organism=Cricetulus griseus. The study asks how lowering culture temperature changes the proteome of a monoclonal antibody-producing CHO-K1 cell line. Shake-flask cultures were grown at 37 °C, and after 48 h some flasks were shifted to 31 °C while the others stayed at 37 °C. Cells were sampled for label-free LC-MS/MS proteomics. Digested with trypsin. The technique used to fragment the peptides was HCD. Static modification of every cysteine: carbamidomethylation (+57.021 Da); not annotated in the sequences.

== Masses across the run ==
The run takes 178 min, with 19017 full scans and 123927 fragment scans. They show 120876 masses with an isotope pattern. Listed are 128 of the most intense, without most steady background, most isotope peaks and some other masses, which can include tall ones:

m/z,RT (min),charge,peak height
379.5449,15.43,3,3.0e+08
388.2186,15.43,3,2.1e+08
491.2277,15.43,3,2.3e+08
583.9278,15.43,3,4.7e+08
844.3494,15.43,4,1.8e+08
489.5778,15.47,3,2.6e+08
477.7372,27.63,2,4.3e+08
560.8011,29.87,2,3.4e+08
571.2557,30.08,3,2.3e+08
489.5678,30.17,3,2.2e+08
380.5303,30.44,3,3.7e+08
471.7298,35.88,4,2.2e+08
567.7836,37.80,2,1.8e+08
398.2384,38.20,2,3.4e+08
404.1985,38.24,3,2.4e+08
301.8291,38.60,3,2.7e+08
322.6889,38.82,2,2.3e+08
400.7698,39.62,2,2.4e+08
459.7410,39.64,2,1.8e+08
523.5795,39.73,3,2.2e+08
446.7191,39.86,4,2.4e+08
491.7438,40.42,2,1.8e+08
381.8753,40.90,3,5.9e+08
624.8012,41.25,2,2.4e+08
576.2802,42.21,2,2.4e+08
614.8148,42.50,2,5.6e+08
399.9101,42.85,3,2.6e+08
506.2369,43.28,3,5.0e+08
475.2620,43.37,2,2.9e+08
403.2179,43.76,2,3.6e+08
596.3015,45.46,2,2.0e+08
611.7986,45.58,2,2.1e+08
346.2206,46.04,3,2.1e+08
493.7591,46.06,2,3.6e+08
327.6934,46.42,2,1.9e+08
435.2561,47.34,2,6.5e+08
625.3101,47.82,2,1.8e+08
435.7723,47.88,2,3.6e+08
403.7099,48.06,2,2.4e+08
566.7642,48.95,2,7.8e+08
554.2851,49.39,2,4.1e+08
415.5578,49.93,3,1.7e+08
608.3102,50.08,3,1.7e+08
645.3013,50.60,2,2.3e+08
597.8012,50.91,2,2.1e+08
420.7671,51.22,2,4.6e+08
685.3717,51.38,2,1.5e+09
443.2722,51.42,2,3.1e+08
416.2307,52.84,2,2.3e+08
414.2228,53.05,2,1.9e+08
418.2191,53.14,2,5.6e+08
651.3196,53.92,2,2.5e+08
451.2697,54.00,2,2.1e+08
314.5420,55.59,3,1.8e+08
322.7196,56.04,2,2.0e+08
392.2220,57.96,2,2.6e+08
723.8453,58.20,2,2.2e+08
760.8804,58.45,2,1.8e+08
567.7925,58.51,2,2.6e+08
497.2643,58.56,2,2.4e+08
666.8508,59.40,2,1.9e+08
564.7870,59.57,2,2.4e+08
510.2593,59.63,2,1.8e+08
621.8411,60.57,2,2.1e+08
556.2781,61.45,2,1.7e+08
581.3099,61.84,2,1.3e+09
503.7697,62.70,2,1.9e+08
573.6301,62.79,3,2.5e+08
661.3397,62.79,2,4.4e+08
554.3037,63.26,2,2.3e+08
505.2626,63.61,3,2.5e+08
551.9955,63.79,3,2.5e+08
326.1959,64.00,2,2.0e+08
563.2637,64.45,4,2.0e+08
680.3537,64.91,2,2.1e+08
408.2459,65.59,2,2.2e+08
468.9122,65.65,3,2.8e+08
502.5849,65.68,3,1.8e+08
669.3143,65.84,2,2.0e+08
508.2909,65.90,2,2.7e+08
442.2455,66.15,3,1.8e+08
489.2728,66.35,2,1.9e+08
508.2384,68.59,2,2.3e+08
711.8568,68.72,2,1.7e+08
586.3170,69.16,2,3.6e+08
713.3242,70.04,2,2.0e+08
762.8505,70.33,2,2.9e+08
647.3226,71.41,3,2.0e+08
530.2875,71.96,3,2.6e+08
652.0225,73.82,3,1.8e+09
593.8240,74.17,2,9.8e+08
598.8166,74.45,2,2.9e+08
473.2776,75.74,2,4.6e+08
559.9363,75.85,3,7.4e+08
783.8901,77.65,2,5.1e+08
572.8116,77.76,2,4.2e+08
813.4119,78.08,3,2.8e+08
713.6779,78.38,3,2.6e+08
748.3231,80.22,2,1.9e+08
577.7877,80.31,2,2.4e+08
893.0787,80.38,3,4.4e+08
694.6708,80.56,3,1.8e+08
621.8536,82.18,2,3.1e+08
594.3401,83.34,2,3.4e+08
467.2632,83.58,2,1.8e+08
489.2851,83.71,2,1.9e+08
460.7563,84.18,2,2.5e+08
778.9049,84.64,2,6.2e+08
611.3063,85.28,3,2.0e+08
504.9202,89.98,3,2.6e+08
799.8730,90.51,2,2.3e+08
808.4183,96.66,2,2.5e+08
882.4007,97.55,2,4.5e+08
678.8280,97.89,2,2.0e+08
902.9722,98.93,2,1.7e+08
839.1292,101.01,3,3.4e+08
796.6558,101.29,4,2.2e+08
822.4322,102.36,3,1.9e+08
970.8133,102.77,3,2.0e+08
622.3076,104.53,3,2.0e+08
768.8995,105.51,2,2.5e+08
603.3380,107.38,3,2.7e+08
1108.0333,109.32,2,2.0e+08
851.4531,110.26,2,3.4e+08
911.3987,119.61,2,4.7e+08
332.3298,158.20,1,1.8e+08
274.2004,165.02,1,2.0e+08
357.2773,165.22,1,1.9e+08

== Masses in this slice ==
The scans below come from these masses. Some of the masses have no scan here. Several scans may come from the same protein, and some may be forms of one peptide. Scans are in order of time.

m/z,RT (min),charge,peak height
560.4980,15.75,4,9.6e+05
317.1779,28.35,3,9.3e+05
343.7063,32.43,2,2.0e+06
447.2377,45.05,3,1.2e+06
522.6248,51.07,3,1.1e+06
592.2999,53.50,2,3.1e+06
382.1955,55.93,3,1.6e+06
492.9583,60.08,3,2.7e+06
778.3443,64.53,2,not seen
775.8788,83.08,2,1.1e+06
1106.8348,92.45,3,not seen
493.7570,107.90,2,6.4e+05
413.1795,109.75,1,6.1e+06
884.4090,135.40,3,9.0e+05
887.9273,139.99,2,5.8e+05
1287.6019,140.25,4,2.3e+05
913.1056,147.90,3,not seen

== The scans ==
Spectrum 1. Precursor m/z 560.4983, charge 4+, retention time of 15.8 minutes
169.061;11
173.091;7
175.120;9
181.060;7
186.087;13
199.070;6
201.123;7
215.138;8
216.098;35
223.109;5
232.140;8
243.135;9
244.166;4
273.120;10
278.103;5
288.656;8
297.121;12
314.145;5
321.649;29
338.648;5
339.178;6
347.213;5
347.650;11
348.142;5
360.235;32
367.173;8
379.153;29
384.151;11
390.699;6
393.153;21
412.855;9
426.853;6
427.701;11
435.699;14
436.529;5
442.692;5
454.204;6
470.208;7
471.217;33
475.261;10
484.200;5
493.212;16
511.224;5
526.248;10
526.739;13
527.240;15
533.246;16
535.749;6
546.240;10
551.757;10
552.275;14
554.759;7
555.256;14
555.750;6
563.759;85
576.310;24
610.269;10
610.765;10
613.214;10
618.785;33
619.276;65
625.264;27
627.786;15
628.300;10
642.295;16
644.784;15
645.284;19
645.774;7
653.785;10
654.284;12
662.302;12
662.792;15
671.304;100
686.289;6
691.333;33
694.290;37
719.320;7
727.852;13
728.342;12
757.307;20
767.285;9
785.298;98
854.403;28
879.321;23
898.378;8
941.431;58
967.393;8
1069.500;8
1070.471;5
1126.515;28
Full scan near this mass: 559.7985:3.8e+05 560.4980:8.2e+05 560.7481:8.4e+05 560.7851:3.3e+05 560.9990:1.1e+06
Marked peaks: b2 = 173.091; y1 = 175.120; int QG = 186.087; int IS = 201.123; int SQ = 216.098; y2 = 232.140; int SQG = 273.120; y5++ = 288.656; int QGQ = 314.145; a4 = 339.178; y3 = 360.235; b4 = 367.173; b9-H2O++ = 384.151; b9++ = 393.153; y7++ = 427.701; b5 = 454.204; y8++ = 471.217; y4 = 475.261; b11-H2O++ = 484.200; b11++ = 493.212; b6 = 511.224; y9-H2O++ = 526.248; y9-NH3++ = 526.739; y9-NH3++ M+1 = 527.240; y10-H2O++ = 554.759; y10-NH3++ = 555.256; y10++ = 563.759; y5 = 576.310; y11-H2O++ = 618.785; y11-NH3++ = 619.276; b8 = 625.264; y11++ = 627.786; y12-H2O++ = 662.302; y12-NH3++ = 662.792; y12++ = 671.304; y6 = 691.333; y13-NH3++ = 719.320; y13++ = 727.852; a9 = 757.307; b9-H2O = 767.285; b9 = 785.298; y7 = 854.403; b10 = 898.378; y8 = 941.431; b11-H2O = 967.393; y9 = 1069.500; y10 = 1126.515
Best hit: ATGHSGGGCISQGQSYDTDKGR - 0.99
From: protein-ribulosamine 3-kinase (Fn3krp, G3I453)

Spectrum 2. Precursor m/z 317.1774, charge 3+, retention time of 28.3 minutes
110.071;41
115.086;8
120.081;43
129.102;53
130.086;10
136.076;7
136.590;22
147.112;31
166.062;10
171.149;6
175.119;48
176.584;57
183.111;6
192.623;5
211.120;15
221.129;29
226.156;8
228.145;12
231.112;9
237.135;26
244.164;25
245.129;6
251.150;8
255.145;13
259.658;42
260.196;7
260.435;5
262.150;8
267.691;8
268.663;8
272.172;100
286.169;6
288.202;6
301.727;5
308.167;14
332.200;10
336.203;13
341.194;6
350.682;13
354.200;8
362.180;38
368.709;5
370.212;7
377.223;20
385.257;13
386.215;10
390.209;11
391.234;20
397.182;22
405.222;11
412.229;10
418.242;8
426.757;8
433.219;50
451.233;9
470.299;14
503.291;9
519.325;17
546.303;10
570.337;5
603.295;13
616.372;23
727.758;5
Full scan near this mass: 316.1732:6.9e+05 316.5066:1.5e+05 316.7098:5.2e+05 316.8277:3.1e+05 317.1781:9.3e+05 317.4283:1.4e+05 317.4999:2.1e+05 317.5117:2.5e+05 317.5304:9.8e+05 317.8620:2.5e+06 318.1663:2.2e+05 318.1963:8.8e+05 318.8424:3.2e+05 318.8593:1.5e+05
Marked peaks: Imm-H = 110.071; y2++ = 136.590; y1 = 175.119; y2-NH3 = 255.145; y2 = 272.172; y6++ = 354.200; b3-H2O = 362.180; y3 = 386.215; b4-H2O = 433.219; b4 = 451.233; b5-H2O = 546.303; y5 = 570.337
Best hit: ELHALNPR - 0.99
From: Queuosine 5'-phosphate N-glycosylase/hydrolase (Qng1, A0A8C2LXT0)

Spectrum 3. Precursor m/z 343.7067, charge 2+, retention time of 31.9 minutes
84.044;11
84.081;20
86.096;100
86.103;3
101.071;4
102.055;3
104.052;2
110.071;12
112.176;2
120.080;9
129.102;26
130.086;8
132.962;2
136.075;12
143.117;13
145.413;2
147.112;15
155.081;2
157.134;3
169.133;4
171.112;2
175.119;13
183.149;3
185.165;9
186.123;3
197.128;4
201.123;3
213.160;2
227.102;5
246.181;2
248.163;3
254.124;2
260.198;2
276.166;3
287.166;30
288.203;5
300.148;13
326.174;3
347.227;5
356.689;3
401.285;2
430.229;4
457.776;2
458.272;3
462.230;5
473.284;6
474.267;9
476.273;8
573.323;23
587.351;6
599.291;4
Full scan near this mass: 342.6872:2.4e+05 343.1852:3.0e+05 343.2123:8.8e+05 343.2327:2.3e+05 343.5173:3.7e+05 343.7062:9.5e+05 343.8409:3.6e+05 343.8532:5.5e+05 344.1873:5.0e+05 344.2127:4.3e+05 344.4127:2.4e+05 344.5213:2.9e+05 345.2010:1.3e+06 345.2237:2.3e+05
Marked peaks: no ion series assigned
Best hit: none found

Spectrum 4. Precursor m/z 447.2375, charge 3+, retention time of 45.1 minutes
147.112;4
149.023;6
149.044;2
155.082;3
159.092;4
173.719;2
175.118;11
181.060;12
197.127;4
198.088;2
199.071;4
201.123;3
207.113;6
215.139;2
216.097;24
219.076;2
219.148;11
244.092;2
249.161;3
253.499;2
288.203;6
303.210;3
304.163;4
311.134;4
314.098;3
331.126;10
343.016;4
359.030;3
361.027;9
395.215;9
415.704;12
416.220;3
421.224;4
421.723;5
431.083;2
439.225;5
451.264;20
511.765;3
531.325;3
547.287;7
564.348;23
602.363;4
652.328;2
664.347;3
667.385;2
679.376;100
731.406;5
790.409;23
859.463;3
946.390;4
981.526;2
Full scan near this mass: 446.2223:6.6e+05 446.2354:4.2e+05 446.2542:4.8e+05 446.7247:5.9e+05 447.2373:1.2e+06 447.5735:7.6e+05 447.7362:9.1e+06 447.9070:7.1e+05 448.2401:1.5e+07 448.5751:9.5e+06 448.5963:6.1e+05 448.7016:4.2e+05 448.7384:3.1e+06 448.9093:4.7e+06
Marked peaks: y1 = 175.118; a2 = 219.148; y2 = 303.210; y7-H2O++ = 421.224; y7-NH3++ = 421.723; y8++ = 511.765; y4 = 531.325; y9++ = 547.287; y5 = 602.363; y6 = 731.406; y7 = 859.463
Best hit: FVAYQEAVEKR - 0.90
From: HEAT repeat-containing protein 3 (Heatr3, A0A8C2N3W2)

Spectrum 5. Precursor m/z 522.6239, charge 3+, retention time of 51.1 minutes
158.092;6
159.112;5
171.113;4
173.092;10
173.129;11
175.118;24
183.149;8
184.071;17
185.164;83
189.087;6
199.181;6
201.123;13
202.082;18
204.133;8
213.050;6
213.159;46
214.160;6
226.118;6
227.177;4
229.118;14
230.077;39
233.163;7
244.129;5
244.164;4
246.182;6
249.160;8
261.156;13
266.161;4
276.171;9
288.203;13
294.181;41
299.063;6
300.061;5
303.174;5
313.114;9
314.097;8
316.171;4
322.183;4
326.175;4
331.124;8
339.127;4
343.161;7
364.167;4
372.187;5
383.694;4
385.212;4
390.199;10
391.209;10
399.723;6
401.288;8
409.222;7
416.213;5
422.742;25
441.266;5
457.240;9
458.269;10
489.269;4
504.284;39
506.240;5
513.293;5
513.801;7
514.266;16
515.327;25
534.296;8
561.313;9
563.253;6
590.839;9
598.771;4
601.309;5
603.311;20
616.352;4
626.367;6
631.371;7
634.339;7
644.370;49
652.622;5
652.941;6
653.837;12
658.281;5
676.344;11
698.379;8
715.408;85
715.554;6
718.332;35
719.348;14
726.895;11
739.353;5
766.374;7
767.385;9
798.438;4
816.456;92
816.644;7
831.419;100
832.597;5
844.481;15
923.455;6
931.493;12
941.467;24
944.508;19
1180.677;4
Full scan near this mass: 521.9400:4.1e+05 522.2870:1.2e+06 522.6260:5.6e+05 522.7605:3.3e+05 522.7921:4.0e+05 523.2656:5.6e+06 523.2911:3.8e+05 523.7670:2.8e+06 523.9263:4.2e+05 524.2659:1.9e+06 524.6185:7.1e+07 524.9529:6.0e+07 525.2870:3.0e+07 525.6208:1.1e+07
Marked peaks: b2 = 171.113; y7++ = 441.266; y9++ = 534.296; y10++ = 590.839; y12++ = 698.379; y13++ = 726.895; b8 = 798.438; y10 = 1180.677
Best hit: LGSQLADLHLENKK - 0.65; alternatively NSLPQIPTLNLEAR - 0.05; alternatively other - 0.30
Another sequence also explains some of the peaks.
From: protein-ribulosamine 3-kinase (Fn3krp, G3I453), if the peptide is right
Probable co-eluting peptide: NDTAENLLR (2+, m/z 523.26): y1 = 175.118; b2 = 230.077; y2 = 288.203; b3 = 331.124; y3 = 401.288; y4 = 515.327; y5 = 644.370; y6 = 715.408; y7 = 816.456

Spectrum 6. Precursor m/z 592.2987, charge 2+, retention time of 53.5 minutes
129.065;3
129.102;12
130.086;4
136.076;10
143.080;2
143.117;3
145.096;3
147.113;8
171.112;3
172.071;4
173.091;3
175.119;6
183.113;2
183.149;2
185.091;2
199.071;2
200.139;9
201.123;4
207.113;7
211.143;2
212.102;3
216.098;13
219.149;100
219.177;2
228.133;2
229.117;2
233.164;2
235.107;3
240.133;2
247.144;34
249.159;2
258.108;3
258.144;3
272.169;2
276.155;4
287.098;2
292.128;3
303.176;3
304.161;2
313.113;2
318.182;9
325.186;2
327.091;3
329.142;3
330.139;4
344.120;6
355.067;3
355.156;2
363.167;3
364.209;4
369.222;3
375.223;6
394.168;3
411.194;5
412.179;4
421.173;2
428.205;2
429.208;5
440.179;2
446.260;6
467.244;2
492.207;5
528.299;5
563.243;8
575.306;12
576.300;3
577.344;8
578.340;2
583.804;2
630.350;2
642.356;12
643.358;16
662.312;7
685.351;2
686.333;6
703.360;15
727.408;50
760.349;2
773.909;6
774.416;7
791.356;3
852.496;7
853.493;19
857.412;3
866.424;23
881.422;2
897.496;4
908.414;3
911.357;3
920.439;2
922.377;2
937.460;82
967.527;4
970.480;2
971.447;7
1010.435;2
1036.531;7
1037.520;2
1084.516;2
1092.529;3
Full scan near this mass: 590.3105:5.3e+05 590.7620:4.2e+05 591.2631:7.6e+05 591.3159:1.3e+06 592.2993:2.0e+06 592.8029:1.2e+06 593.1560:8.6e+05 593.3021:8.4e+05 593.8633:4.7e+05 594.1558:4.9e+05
Relative to scan 4, the neutral mass is about 156.11 Da lighter. Moved by the same mass: scan 4's y4 to 375.223 (y3 here), y5 to 446.260 (y4 here), y6 to 575.306 (y5 here), y7 to 703.360 (y6 here).
Marked peaks: y1-H2O = 129.102; y1-NH3 = 130.086; Imm-Y = 136.076; int VA-CO = 143.117; y1 = 147.113; int VA = 171.112; int VE-CO = 201.123; int AY-CO = 207.113; a2 = 219.149; int VE = 229.117; int AY = 235.107; b2 = 247.144; int QE = 258.108; y2-H2O = 258.144; y2 = 276.155; int YQ = 292.128; b3 = 318.182; int AYQ = 363.167; y3 = 375.223; int YQE = 421.173; y4 = 446.260; int AYQE = 492.207; y5 = 575.306; y6-H2O = 685.351; y6-NH3 = 686.333; y6 = 703.360; y7 = 866.424; y8-NH3 = 920.439; y8 = 937.460; y9 = 1036.531
Best hit: FVAYQEAVEK - 0.99
From: HEAT repeat-containing protein 3 (Heatr3, A0A8C2N3W2)

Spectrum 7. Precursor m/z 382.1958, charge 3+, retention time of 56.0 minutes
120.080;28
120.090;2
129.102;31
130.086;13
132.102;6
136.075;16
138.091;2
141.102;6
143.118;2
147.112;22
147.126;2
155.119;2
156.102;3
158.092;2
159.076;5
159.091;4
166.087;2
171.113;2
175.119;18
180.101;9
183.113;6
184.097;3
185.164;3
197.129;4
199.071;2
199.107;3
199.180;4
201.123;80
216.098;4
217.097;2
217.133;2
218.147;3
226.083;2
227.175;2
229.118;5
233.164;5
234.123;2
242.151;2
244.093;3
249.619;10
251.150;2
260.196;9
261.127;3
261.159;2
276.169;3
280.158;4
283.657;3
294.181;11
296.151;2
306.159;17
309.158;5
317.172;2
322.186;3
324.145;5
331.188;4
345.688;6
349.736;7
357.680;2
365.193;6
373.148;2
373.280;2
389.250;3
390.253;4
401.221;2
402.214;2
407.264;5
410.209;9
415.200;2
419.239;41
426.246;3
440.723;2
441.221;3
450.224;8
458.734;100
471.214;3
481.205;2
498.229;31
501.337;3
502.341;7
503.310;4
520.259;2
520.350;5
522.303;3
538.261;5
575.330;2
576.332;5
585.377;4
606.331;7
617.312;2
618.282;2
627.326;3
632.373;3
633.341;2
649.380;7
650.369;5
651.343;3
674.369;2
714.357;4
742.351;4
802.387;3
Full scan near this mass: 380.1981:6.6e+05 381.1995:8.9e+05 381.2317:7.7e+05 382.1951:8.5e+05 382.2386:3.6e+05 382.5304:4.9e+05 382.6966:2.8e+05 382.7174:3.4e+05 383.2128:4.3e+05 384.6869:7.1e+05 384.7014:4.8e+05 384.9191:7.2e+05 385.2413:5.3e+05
Marked peaks: Imm-F = 120.080; y1-NH3 = 158.092; y1 = 175.119; a2 = 201.123; b2 = 229.118; b5++ = 306.159; y2 = 322.186; y5++ = 345.688; y3-NH3 = 402.214; y6++ = 410.209; y3 = 419.239; y7-NH3++ = 450.224; y7++ = 458.734; int PERD = 498.229; int PERDPF = 742.351; y6-NH3 = 802.387
Best hit: DLPERDPFR - 0.99
From: U3 small nucleolar ribonucleoprotein protein IMP3 (Imp3, G3H0E6)

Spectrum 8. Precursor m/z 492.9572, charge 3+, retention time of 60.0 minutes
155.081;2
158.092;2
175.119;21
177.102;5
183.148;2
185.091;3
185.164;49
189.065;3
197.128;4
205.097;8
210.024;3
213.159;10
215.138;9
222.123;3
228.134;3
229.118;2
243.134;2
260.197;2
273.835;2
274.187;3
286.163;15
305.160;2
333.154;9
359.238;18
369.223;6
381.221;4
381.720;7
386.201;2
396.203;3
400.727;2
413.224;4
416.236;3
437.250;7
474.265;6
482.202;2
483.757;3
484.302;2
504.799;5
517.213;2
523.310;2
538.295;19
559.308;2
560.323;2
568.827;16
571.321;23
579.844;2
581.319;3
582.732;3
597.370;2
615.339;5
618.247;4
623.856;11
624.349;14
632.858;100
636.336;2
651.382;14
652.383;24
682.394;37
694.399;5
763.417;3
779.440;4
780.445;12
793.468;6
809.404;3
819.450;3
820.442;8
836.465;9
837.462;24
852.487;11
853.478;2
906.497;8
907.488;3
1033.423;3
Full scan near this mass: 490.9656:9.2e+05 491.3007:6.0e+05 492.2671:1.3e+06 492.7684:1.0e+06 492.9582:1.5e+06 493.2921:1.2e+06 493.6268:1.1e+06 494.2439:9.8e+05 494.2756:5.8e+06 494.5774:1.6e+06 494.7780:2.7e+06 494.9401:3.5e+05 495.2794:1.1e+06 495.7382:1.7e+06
Marked peaks: y1-NH3 = 158.092; y1 = 175.119; a2 = 185.164; b2 = 213.159; int VQ = 228.134; int DL = 229.118; y5++ = 286.163; y3 = 359.238; y7-H2O++ = 369.223; int QQR = 413.224; y4 = 474.265; y9++ = 504.799; y10-NH3++ = 560.323; y10++ = 568.827; y5 = 571.321; y11-H2O++ = 623.856; y11-NH3++ = 624.349; y11++ = 632.858; y12++ = 682.394; b7 = 793.468; y8 = 852.487
Best hit: LVQQRPALPDLAR - 0.99
From: HEAT repeat-containing protein 3 (Heatr3, A0A8C2N3W2)
Probable co-eluting peptide: FGQLTYVR (2+, m/z 492.27): b2 = 205.097; y2 = 274.187; b3 = 333.154; y3 = 437.250; y4 = 538.295; y5 = 651.382; y6 = 779.440; y7 = 836.465

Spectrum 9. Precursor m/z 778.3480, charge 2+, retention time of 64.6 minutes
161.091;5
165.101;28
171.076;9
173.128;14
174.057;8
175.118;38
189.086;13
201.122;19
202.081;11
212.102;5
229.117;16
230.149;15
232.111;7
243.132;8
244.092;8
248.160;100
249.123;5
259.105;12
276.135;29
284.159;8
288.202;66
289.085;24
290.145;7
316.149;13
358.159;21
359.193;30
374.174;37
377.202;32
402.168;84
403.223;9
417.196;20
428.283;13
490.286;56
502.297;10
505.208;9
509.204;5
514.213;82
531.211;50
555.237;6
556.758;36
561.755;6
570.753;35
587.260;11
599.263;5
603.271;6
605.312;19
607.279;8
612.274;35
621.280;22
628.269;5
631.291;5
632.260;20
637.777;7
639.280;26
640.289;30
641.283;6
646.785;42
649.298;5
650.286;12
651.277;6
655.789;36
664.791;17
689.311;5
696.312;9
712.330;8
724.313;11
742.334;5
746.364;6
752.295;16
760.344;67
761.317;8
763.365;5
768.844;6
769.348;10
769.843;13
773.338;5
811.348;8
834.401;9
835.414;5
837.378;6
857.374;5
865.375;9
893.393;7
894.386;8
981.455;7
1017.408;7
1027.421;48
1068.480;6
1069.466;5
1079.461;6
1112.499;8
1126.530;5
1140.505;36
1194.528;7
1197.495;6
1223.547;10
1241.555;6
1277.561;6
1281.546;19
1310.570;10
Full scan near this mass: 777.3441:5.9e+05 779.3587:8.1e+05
Marked peaks: a2 = 161.091; b2-H2O = 171.076; y1 = 175.118; b2 = 189.086; y11-H2O++ = 631.291; y11++ = 640.289; y5 = 650.286; y6-NH3 = 746.364; y6 = 763.365; precursor-H2O++ = 768.844; precursor-NH3++ = 769.348; precursor-NH3++ M+1 = 769.843; y7 = 834.401; y8 = 981.455; y9 = 1068.480
Best hit: TSSPNSM(ox)AIDICSR at M+1 - 0.90
From: HEAT repeat-containing protein 3 (Heatr3, A0A8C2N3W2)

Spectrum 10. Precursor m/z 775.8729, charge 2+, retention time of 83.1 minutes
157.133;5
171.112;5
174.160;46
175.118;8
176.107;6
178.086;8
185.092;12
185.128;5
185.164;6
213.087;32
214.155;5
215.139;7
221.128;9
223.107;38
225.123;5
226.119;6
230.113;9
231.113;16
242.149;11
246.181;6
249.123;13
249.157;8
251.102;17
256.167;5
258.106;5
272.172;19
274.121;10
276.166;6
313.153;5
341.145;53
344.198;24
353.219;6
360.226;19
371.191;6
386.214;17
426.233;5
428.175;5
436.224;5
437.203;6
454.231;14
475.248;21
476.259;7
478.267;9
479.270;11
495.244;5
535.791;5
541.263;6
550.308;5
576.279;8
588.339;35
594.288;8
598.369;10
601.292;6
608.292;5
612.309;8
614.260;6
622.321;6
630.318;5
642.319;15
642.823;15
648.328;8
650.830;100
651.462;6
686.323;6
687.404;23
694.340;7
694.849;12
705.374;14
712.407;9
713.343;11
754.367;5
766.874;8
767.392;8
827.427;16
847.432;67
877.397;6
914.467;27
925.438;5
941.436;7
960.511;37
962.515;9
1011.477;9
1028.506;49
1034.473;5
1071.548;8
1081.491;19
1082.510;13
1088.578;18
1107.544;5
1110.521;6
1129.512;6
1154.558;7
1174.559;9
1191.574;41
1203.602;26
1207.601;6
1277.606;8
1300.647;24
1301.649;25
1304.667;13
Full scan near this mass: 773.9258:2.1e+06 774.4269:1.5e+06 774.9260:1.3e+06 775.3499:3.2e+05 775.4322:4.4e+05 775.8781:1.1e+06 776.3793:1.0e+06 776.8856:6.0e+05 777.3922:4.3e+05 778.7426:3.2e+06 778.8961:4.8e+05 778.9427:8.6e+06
Marked peaks: a2 = 223.107; y2 = 246.181; b2 = 251.102; int PDQ = 341.145; y3 = 360.226; int SPDQ = 428.175; int PDQL = 454.231; y4 = 475.248; y9-H2O++ = 535.791; y5 = 588.339; int PDQLC = 614.260; y11-NH3++ = 642.319; y11-NH3++ M+1 = 642.823; y11++ = 650.830; b6-H2O = 686.323; y6 = 687.404; y12++ = 694.340; precursor-H2O++ = 766.874; y7 = 847.432; y8 = 960.511; y9-NH3 = 1071.548; y9 = 1088.578; y10 = 1203.602; y11 = 1300.647; y11 M+1 = 1301.649
Best hit: YSPDQLCVLDNVK - 0.90
From: HEAT repeat-containing protein 3 (Heatr3, A0A8C2N3W2)

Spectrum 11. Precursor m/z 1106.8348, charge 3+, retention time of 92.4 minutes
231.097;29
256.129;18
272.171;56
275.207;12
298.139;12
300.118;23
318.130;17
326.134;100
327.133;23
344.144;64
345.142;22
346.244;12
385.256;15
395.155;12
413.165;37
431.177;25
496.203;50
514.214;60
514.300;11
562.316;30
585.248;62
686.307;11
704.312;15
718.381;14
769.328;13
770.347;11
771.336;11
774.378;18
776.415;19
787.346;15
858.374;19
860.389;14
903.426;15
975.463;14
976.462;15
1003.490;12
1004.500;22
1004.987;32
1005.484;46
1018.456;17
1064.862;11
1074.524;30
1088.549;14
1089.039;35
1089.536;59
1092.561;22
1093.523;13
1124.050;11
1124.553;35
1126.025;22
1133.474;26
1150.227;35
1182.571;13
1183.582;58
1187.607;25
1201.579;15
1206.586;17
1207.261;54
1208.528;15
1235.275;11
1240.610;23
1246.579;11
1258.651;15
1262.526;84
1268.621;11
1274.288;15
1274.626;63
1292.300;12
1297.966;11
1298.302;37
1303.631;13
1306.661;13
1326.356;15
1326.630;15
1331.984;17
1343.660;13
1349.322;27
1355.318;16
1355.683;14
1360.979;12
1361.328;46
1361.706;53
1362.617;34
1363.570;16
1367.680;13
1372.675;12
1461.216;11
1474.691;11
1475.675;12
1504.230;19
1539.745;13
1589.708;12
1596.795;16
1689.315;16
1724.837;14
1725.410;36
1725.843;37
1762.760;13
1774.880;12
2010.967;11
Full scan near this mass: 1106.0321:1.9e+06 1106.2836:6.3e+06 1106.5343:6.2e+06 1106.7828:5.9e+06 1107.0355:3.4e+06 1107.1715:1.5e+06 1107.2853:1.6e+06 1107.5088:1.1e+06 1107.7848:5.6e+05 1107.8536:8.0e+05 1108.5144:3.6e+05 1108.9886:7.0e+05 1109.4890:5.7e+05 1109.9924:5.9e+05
Marked peaks: y2 = 272.171; y3 = 385.256; y4 = 514.300; y6 = 774.378; y7 = 903.426; b9 = 975.463; b9 M+1 = 976.462; y8 = 1018.456; b10 = 1074.524; b21++ = 1093.523; y9 = 1133.474; b11 = 1187.607; b12 = 1258.651; y10 = 1262.526; b13-NH3 = 1355.683; b13 = 1372.675; y12 = 1474.691; b15-H2O = 1539.745; y13 = 1589.708; b16-H2O = 1596.795
Best hit: LKTASETEDVIANANGDDLVEDDEMEEIPR - 0.99
From: HEAT repeat-containing protein 3 (Heatr3, A0A8C2N3W2)

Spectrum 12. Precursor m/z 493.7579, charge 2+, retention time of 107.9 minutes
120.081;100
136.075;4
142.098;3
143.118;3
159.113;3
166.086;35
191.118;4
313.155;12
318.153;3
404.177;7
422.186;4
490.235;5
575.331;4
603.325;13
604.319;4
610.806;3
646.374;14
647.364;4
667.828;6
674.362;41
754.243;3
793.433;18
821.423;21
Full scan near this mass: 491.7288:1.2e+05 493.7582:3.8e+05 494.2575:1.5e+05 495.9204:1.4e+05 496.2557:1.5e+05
Marked peaks: Imm-F = 120.081; y1 = 166.086; y2 = 313.155; b4 = 490.235; a5 = 575.331; b5 = 603.325; b6 = 674.362; a7 = 793.433; b7 = 821.423
Best hit: GRFELAFF - 0.98
From: Mitochondrial import inner membrane translocase subunit TIM23 (LOC100768872, A0A8C2QNX5)

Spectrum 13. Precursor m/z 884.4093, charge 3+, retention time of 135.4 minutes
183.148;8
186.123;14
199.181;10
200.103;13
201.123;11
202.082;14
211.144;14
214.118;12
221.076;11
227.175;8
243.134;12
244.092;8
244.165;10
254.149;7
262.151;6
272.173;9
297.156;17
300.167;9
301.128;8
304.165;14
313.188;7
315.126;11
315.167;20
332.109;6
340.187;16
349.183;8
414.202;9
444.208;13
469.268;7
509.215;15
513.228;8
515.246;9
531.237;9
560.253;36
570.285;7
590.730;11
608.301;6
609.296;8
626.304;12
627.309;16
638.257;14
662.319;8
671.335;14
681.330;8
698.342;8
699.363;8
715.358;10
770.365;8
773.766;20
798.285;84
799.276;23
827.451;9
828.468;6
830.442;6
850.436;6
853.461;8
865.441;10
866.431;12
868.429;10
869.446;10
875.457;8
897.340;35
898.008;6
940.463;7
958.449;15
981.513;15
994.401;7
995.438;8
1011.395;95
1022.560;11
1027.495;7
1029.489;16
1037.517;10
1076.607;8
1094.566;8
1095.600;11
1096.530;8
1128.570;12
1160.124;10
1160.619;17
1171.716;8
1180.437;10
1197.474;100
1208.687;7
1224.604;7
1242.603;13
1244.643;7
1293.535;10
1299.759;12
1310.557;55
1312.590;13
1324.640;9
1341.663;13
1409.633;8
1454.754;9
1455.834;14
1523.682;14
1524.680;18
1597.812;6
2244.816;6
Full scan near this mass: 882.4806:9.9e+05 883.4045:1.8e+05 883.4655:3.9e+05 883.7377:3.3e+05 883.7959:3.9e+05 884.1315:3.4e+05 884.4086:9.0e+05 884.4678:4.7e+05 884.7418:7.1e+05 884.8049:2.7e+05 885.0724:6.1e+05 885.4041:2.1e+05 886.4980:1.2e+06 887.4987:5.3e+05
Marked peaks: int VN-CO = 186.123; int SI = 201.123; b2 = 202.082; int VN = 214.118; int IE = 243.134; int NE = 244.092; y2 = 262.151; b3-H2O = 297.156; int WN = 301.128; int VNV = 313.188; b3 = 315.167; y3 = 349.183; b4 = 444.208; y4 = 509.215; b5-H2O = 513.228; b5 = 531.237; y9-NH3++ = 590.730; b6-H2O = 626.304; b6-NH3 = 627.309; y5 = 638.257; b7-NH3 = 698.342; b7 = 715.358; y6 = 798.285; y7 = 897.340; b9 = 958.449; y17-H2O++ = 995.438; y8 = 1011.395; b10 = 1029.489; b11 = 1128.570; y9-NH3 = 1180.437; y9 = 1197.474; b12-H2O = 1224.604; b12 = 1242.603; y10-NH3 = 1293.535; y10 = 1310.557; b13-NH3 = 1324.640; b13 = 1341.663; y11 = 1409.633; b14 = 1454.754; y12 = 1523.682; y12 M+1 = 1524.680
Best hit: NSIESIANEAVNVLWNVCECSSR - 0.99
From: HEAT repeat-containing protein 3 (Heatr3, A0A8C2N3W2)

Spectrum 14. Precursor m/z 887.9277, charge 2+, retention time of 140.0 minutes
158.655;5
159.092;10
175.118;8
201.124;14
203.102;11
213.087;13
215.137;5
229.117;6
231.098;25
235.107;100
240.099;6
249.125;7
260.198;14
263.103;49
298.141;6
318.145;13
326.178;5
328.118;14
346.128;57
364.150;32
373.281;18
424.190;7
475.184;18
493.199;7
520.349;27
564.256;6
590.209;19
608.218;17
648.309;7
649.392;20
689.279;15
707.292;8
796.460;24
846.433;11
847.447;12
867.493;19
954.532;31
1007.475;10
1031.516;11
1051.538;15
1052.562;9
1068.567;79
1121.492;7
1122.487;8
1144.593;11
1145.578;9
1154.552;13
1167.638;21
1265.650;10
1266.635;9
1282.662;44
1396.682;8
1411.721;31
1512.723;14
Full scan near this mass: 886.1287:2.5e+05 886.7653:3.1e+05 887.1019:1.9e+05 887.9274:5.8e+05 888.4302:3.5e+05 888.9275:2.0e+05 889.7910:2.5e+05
Marked peaks: int TE-CO = 203.102; int TE-H2O = 213.087; int TE = 231.098; a2 = 235.107; int FT = 249.125; y2 = 260.198; b2 = 263.103; b3 = 364.150; y3 = 373.281; int FEF = 424.190; b4-H2O = 475.184; b4 = 493.199; y4 = 520.349; b5-H2O = 590.209; b5 = 608.218; y5 = 649.392; b6-H2O = 689.279; b6 = 707.292; y6 = 796.460; y7 = 867.493; y8 = 954.532; y9-NH3 = 1051.538; y9 = 1068.567; y10 = 1167.638; y11-NH3 = 1265.650; y11 = 1282.662; y12 = 1411.721
Best hit: DFTEDVNSAFEFLLK - 0.99
From: Mediator of RNA polymerase II transcription subunit 24 (Med24, A0A8C2M7R5)

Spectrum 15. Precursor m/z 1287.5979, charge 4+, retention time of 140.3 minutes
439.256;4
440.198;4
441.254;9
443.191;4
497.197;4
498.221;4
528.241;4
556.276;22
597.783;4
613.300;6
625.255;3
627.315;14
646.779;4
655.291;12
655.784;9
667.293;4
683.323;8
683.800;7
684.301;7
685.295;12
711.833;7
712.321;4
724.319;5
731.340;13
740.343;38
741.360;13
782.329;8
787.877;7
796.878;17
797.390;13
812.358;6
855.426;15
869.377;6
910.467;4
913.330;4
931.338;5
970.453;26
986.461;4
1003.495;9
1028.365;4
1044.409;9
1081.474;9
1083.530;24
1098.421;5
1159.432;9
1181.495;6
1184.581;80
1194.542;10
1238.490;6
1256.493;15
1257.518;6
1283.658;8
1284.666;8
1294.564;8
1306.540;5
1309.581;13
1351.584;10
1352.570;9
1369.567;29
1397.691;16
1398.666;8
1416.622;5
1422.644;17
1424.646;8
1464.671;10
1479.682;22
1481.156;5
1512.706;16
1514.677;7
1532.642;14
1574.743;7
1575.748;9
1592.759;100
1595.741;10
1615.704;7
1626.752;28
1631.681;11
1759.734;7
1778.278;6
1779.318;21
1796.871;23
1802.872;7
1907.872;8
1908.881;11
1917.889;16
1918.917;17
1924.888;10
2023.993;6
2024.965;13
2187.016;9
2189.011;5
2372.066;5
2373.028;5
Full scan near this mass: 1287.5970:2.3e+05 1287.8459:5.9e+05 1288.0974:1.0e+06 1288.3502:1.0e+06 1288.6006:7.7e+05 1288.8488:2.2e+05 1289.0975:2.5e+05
Marked peaks: no ion series assigned
Best hit: no reliable match

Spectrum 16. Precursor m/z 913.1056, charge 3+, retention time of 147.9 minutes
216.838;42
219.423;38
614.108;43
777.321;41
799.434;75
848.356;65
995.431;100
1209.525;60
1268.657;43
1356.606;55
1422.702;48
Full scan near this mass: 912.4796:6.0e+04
Marked peaks: y7 = 777.321; y8 = 848.356; y9 = 995.431; y11 = 1209.525; b13 = 1268.657; y12 = 1356.606
Best hit: DPSLVVTGEALDALFDVFADGEEAEK - 0.60; alternatively other - 0.40
From: HEAT repeat-containing protein 3 (Heatr3, A0A8C2N3W2), if the peptide is right

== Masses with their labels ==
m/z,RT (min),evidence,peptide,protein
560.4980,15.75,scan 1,ATGHSGGGCISQGQSYDTDKGR,Fn3krp
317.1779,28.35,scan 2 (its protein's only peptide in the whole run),ELHALNPR,Qng1 (rests on one peptide)
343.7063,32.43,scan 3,unknown,-
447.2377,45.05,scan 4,FVAYQEAVEKR,Heatr3
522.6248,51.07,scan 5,LGSQLADLHLENKK (uncertain),"Fn3krp, if the peptide is right"
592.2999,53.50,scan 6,FVAYQEAVEK,Heatr3
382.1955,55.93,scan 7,DLPERDPFR,Imp3
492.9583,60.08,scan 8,LVQQRPALPDLAR,Heatr3
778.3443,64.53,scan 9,TSSPNSM(ox)AIDICSR at M+1,Heatr3
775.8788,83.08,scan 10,YSPDQLCVLDNVK,Heatr3
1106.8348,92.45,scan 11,LKTASETEDVIANANGDDLVEDDEMEEIPR,Heatr3
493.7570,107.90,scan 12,GRFELAFF,Mitochondrial import inner membrane translocase subunit TIM23 (A0A8C2QNX5)
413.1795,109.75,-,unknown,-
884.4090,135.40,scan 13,NSIESIANEAVNVLWNVCECSSR,Heatr3
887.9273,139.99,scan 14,DFTEDVNSAFEFLLK,Med24
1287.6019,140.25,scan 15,unknown,-
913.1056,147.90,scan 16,DPSLVVTGEALDALFDVFADGEEAEK (uncertain),"Heatr3, if the peptide is right"

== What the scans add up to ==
- Scans 4, 6, 8, 9, 10, 11 and 13: 7 peptides of HEAT repeat-containing protein 3 (Heatr3, A0A8C2N3W2). These scans cover residues 65-77, 154-176, 303-332, 435-448, 649-661 and 667-677 of its 680 residues. Scan 16 may belong here too.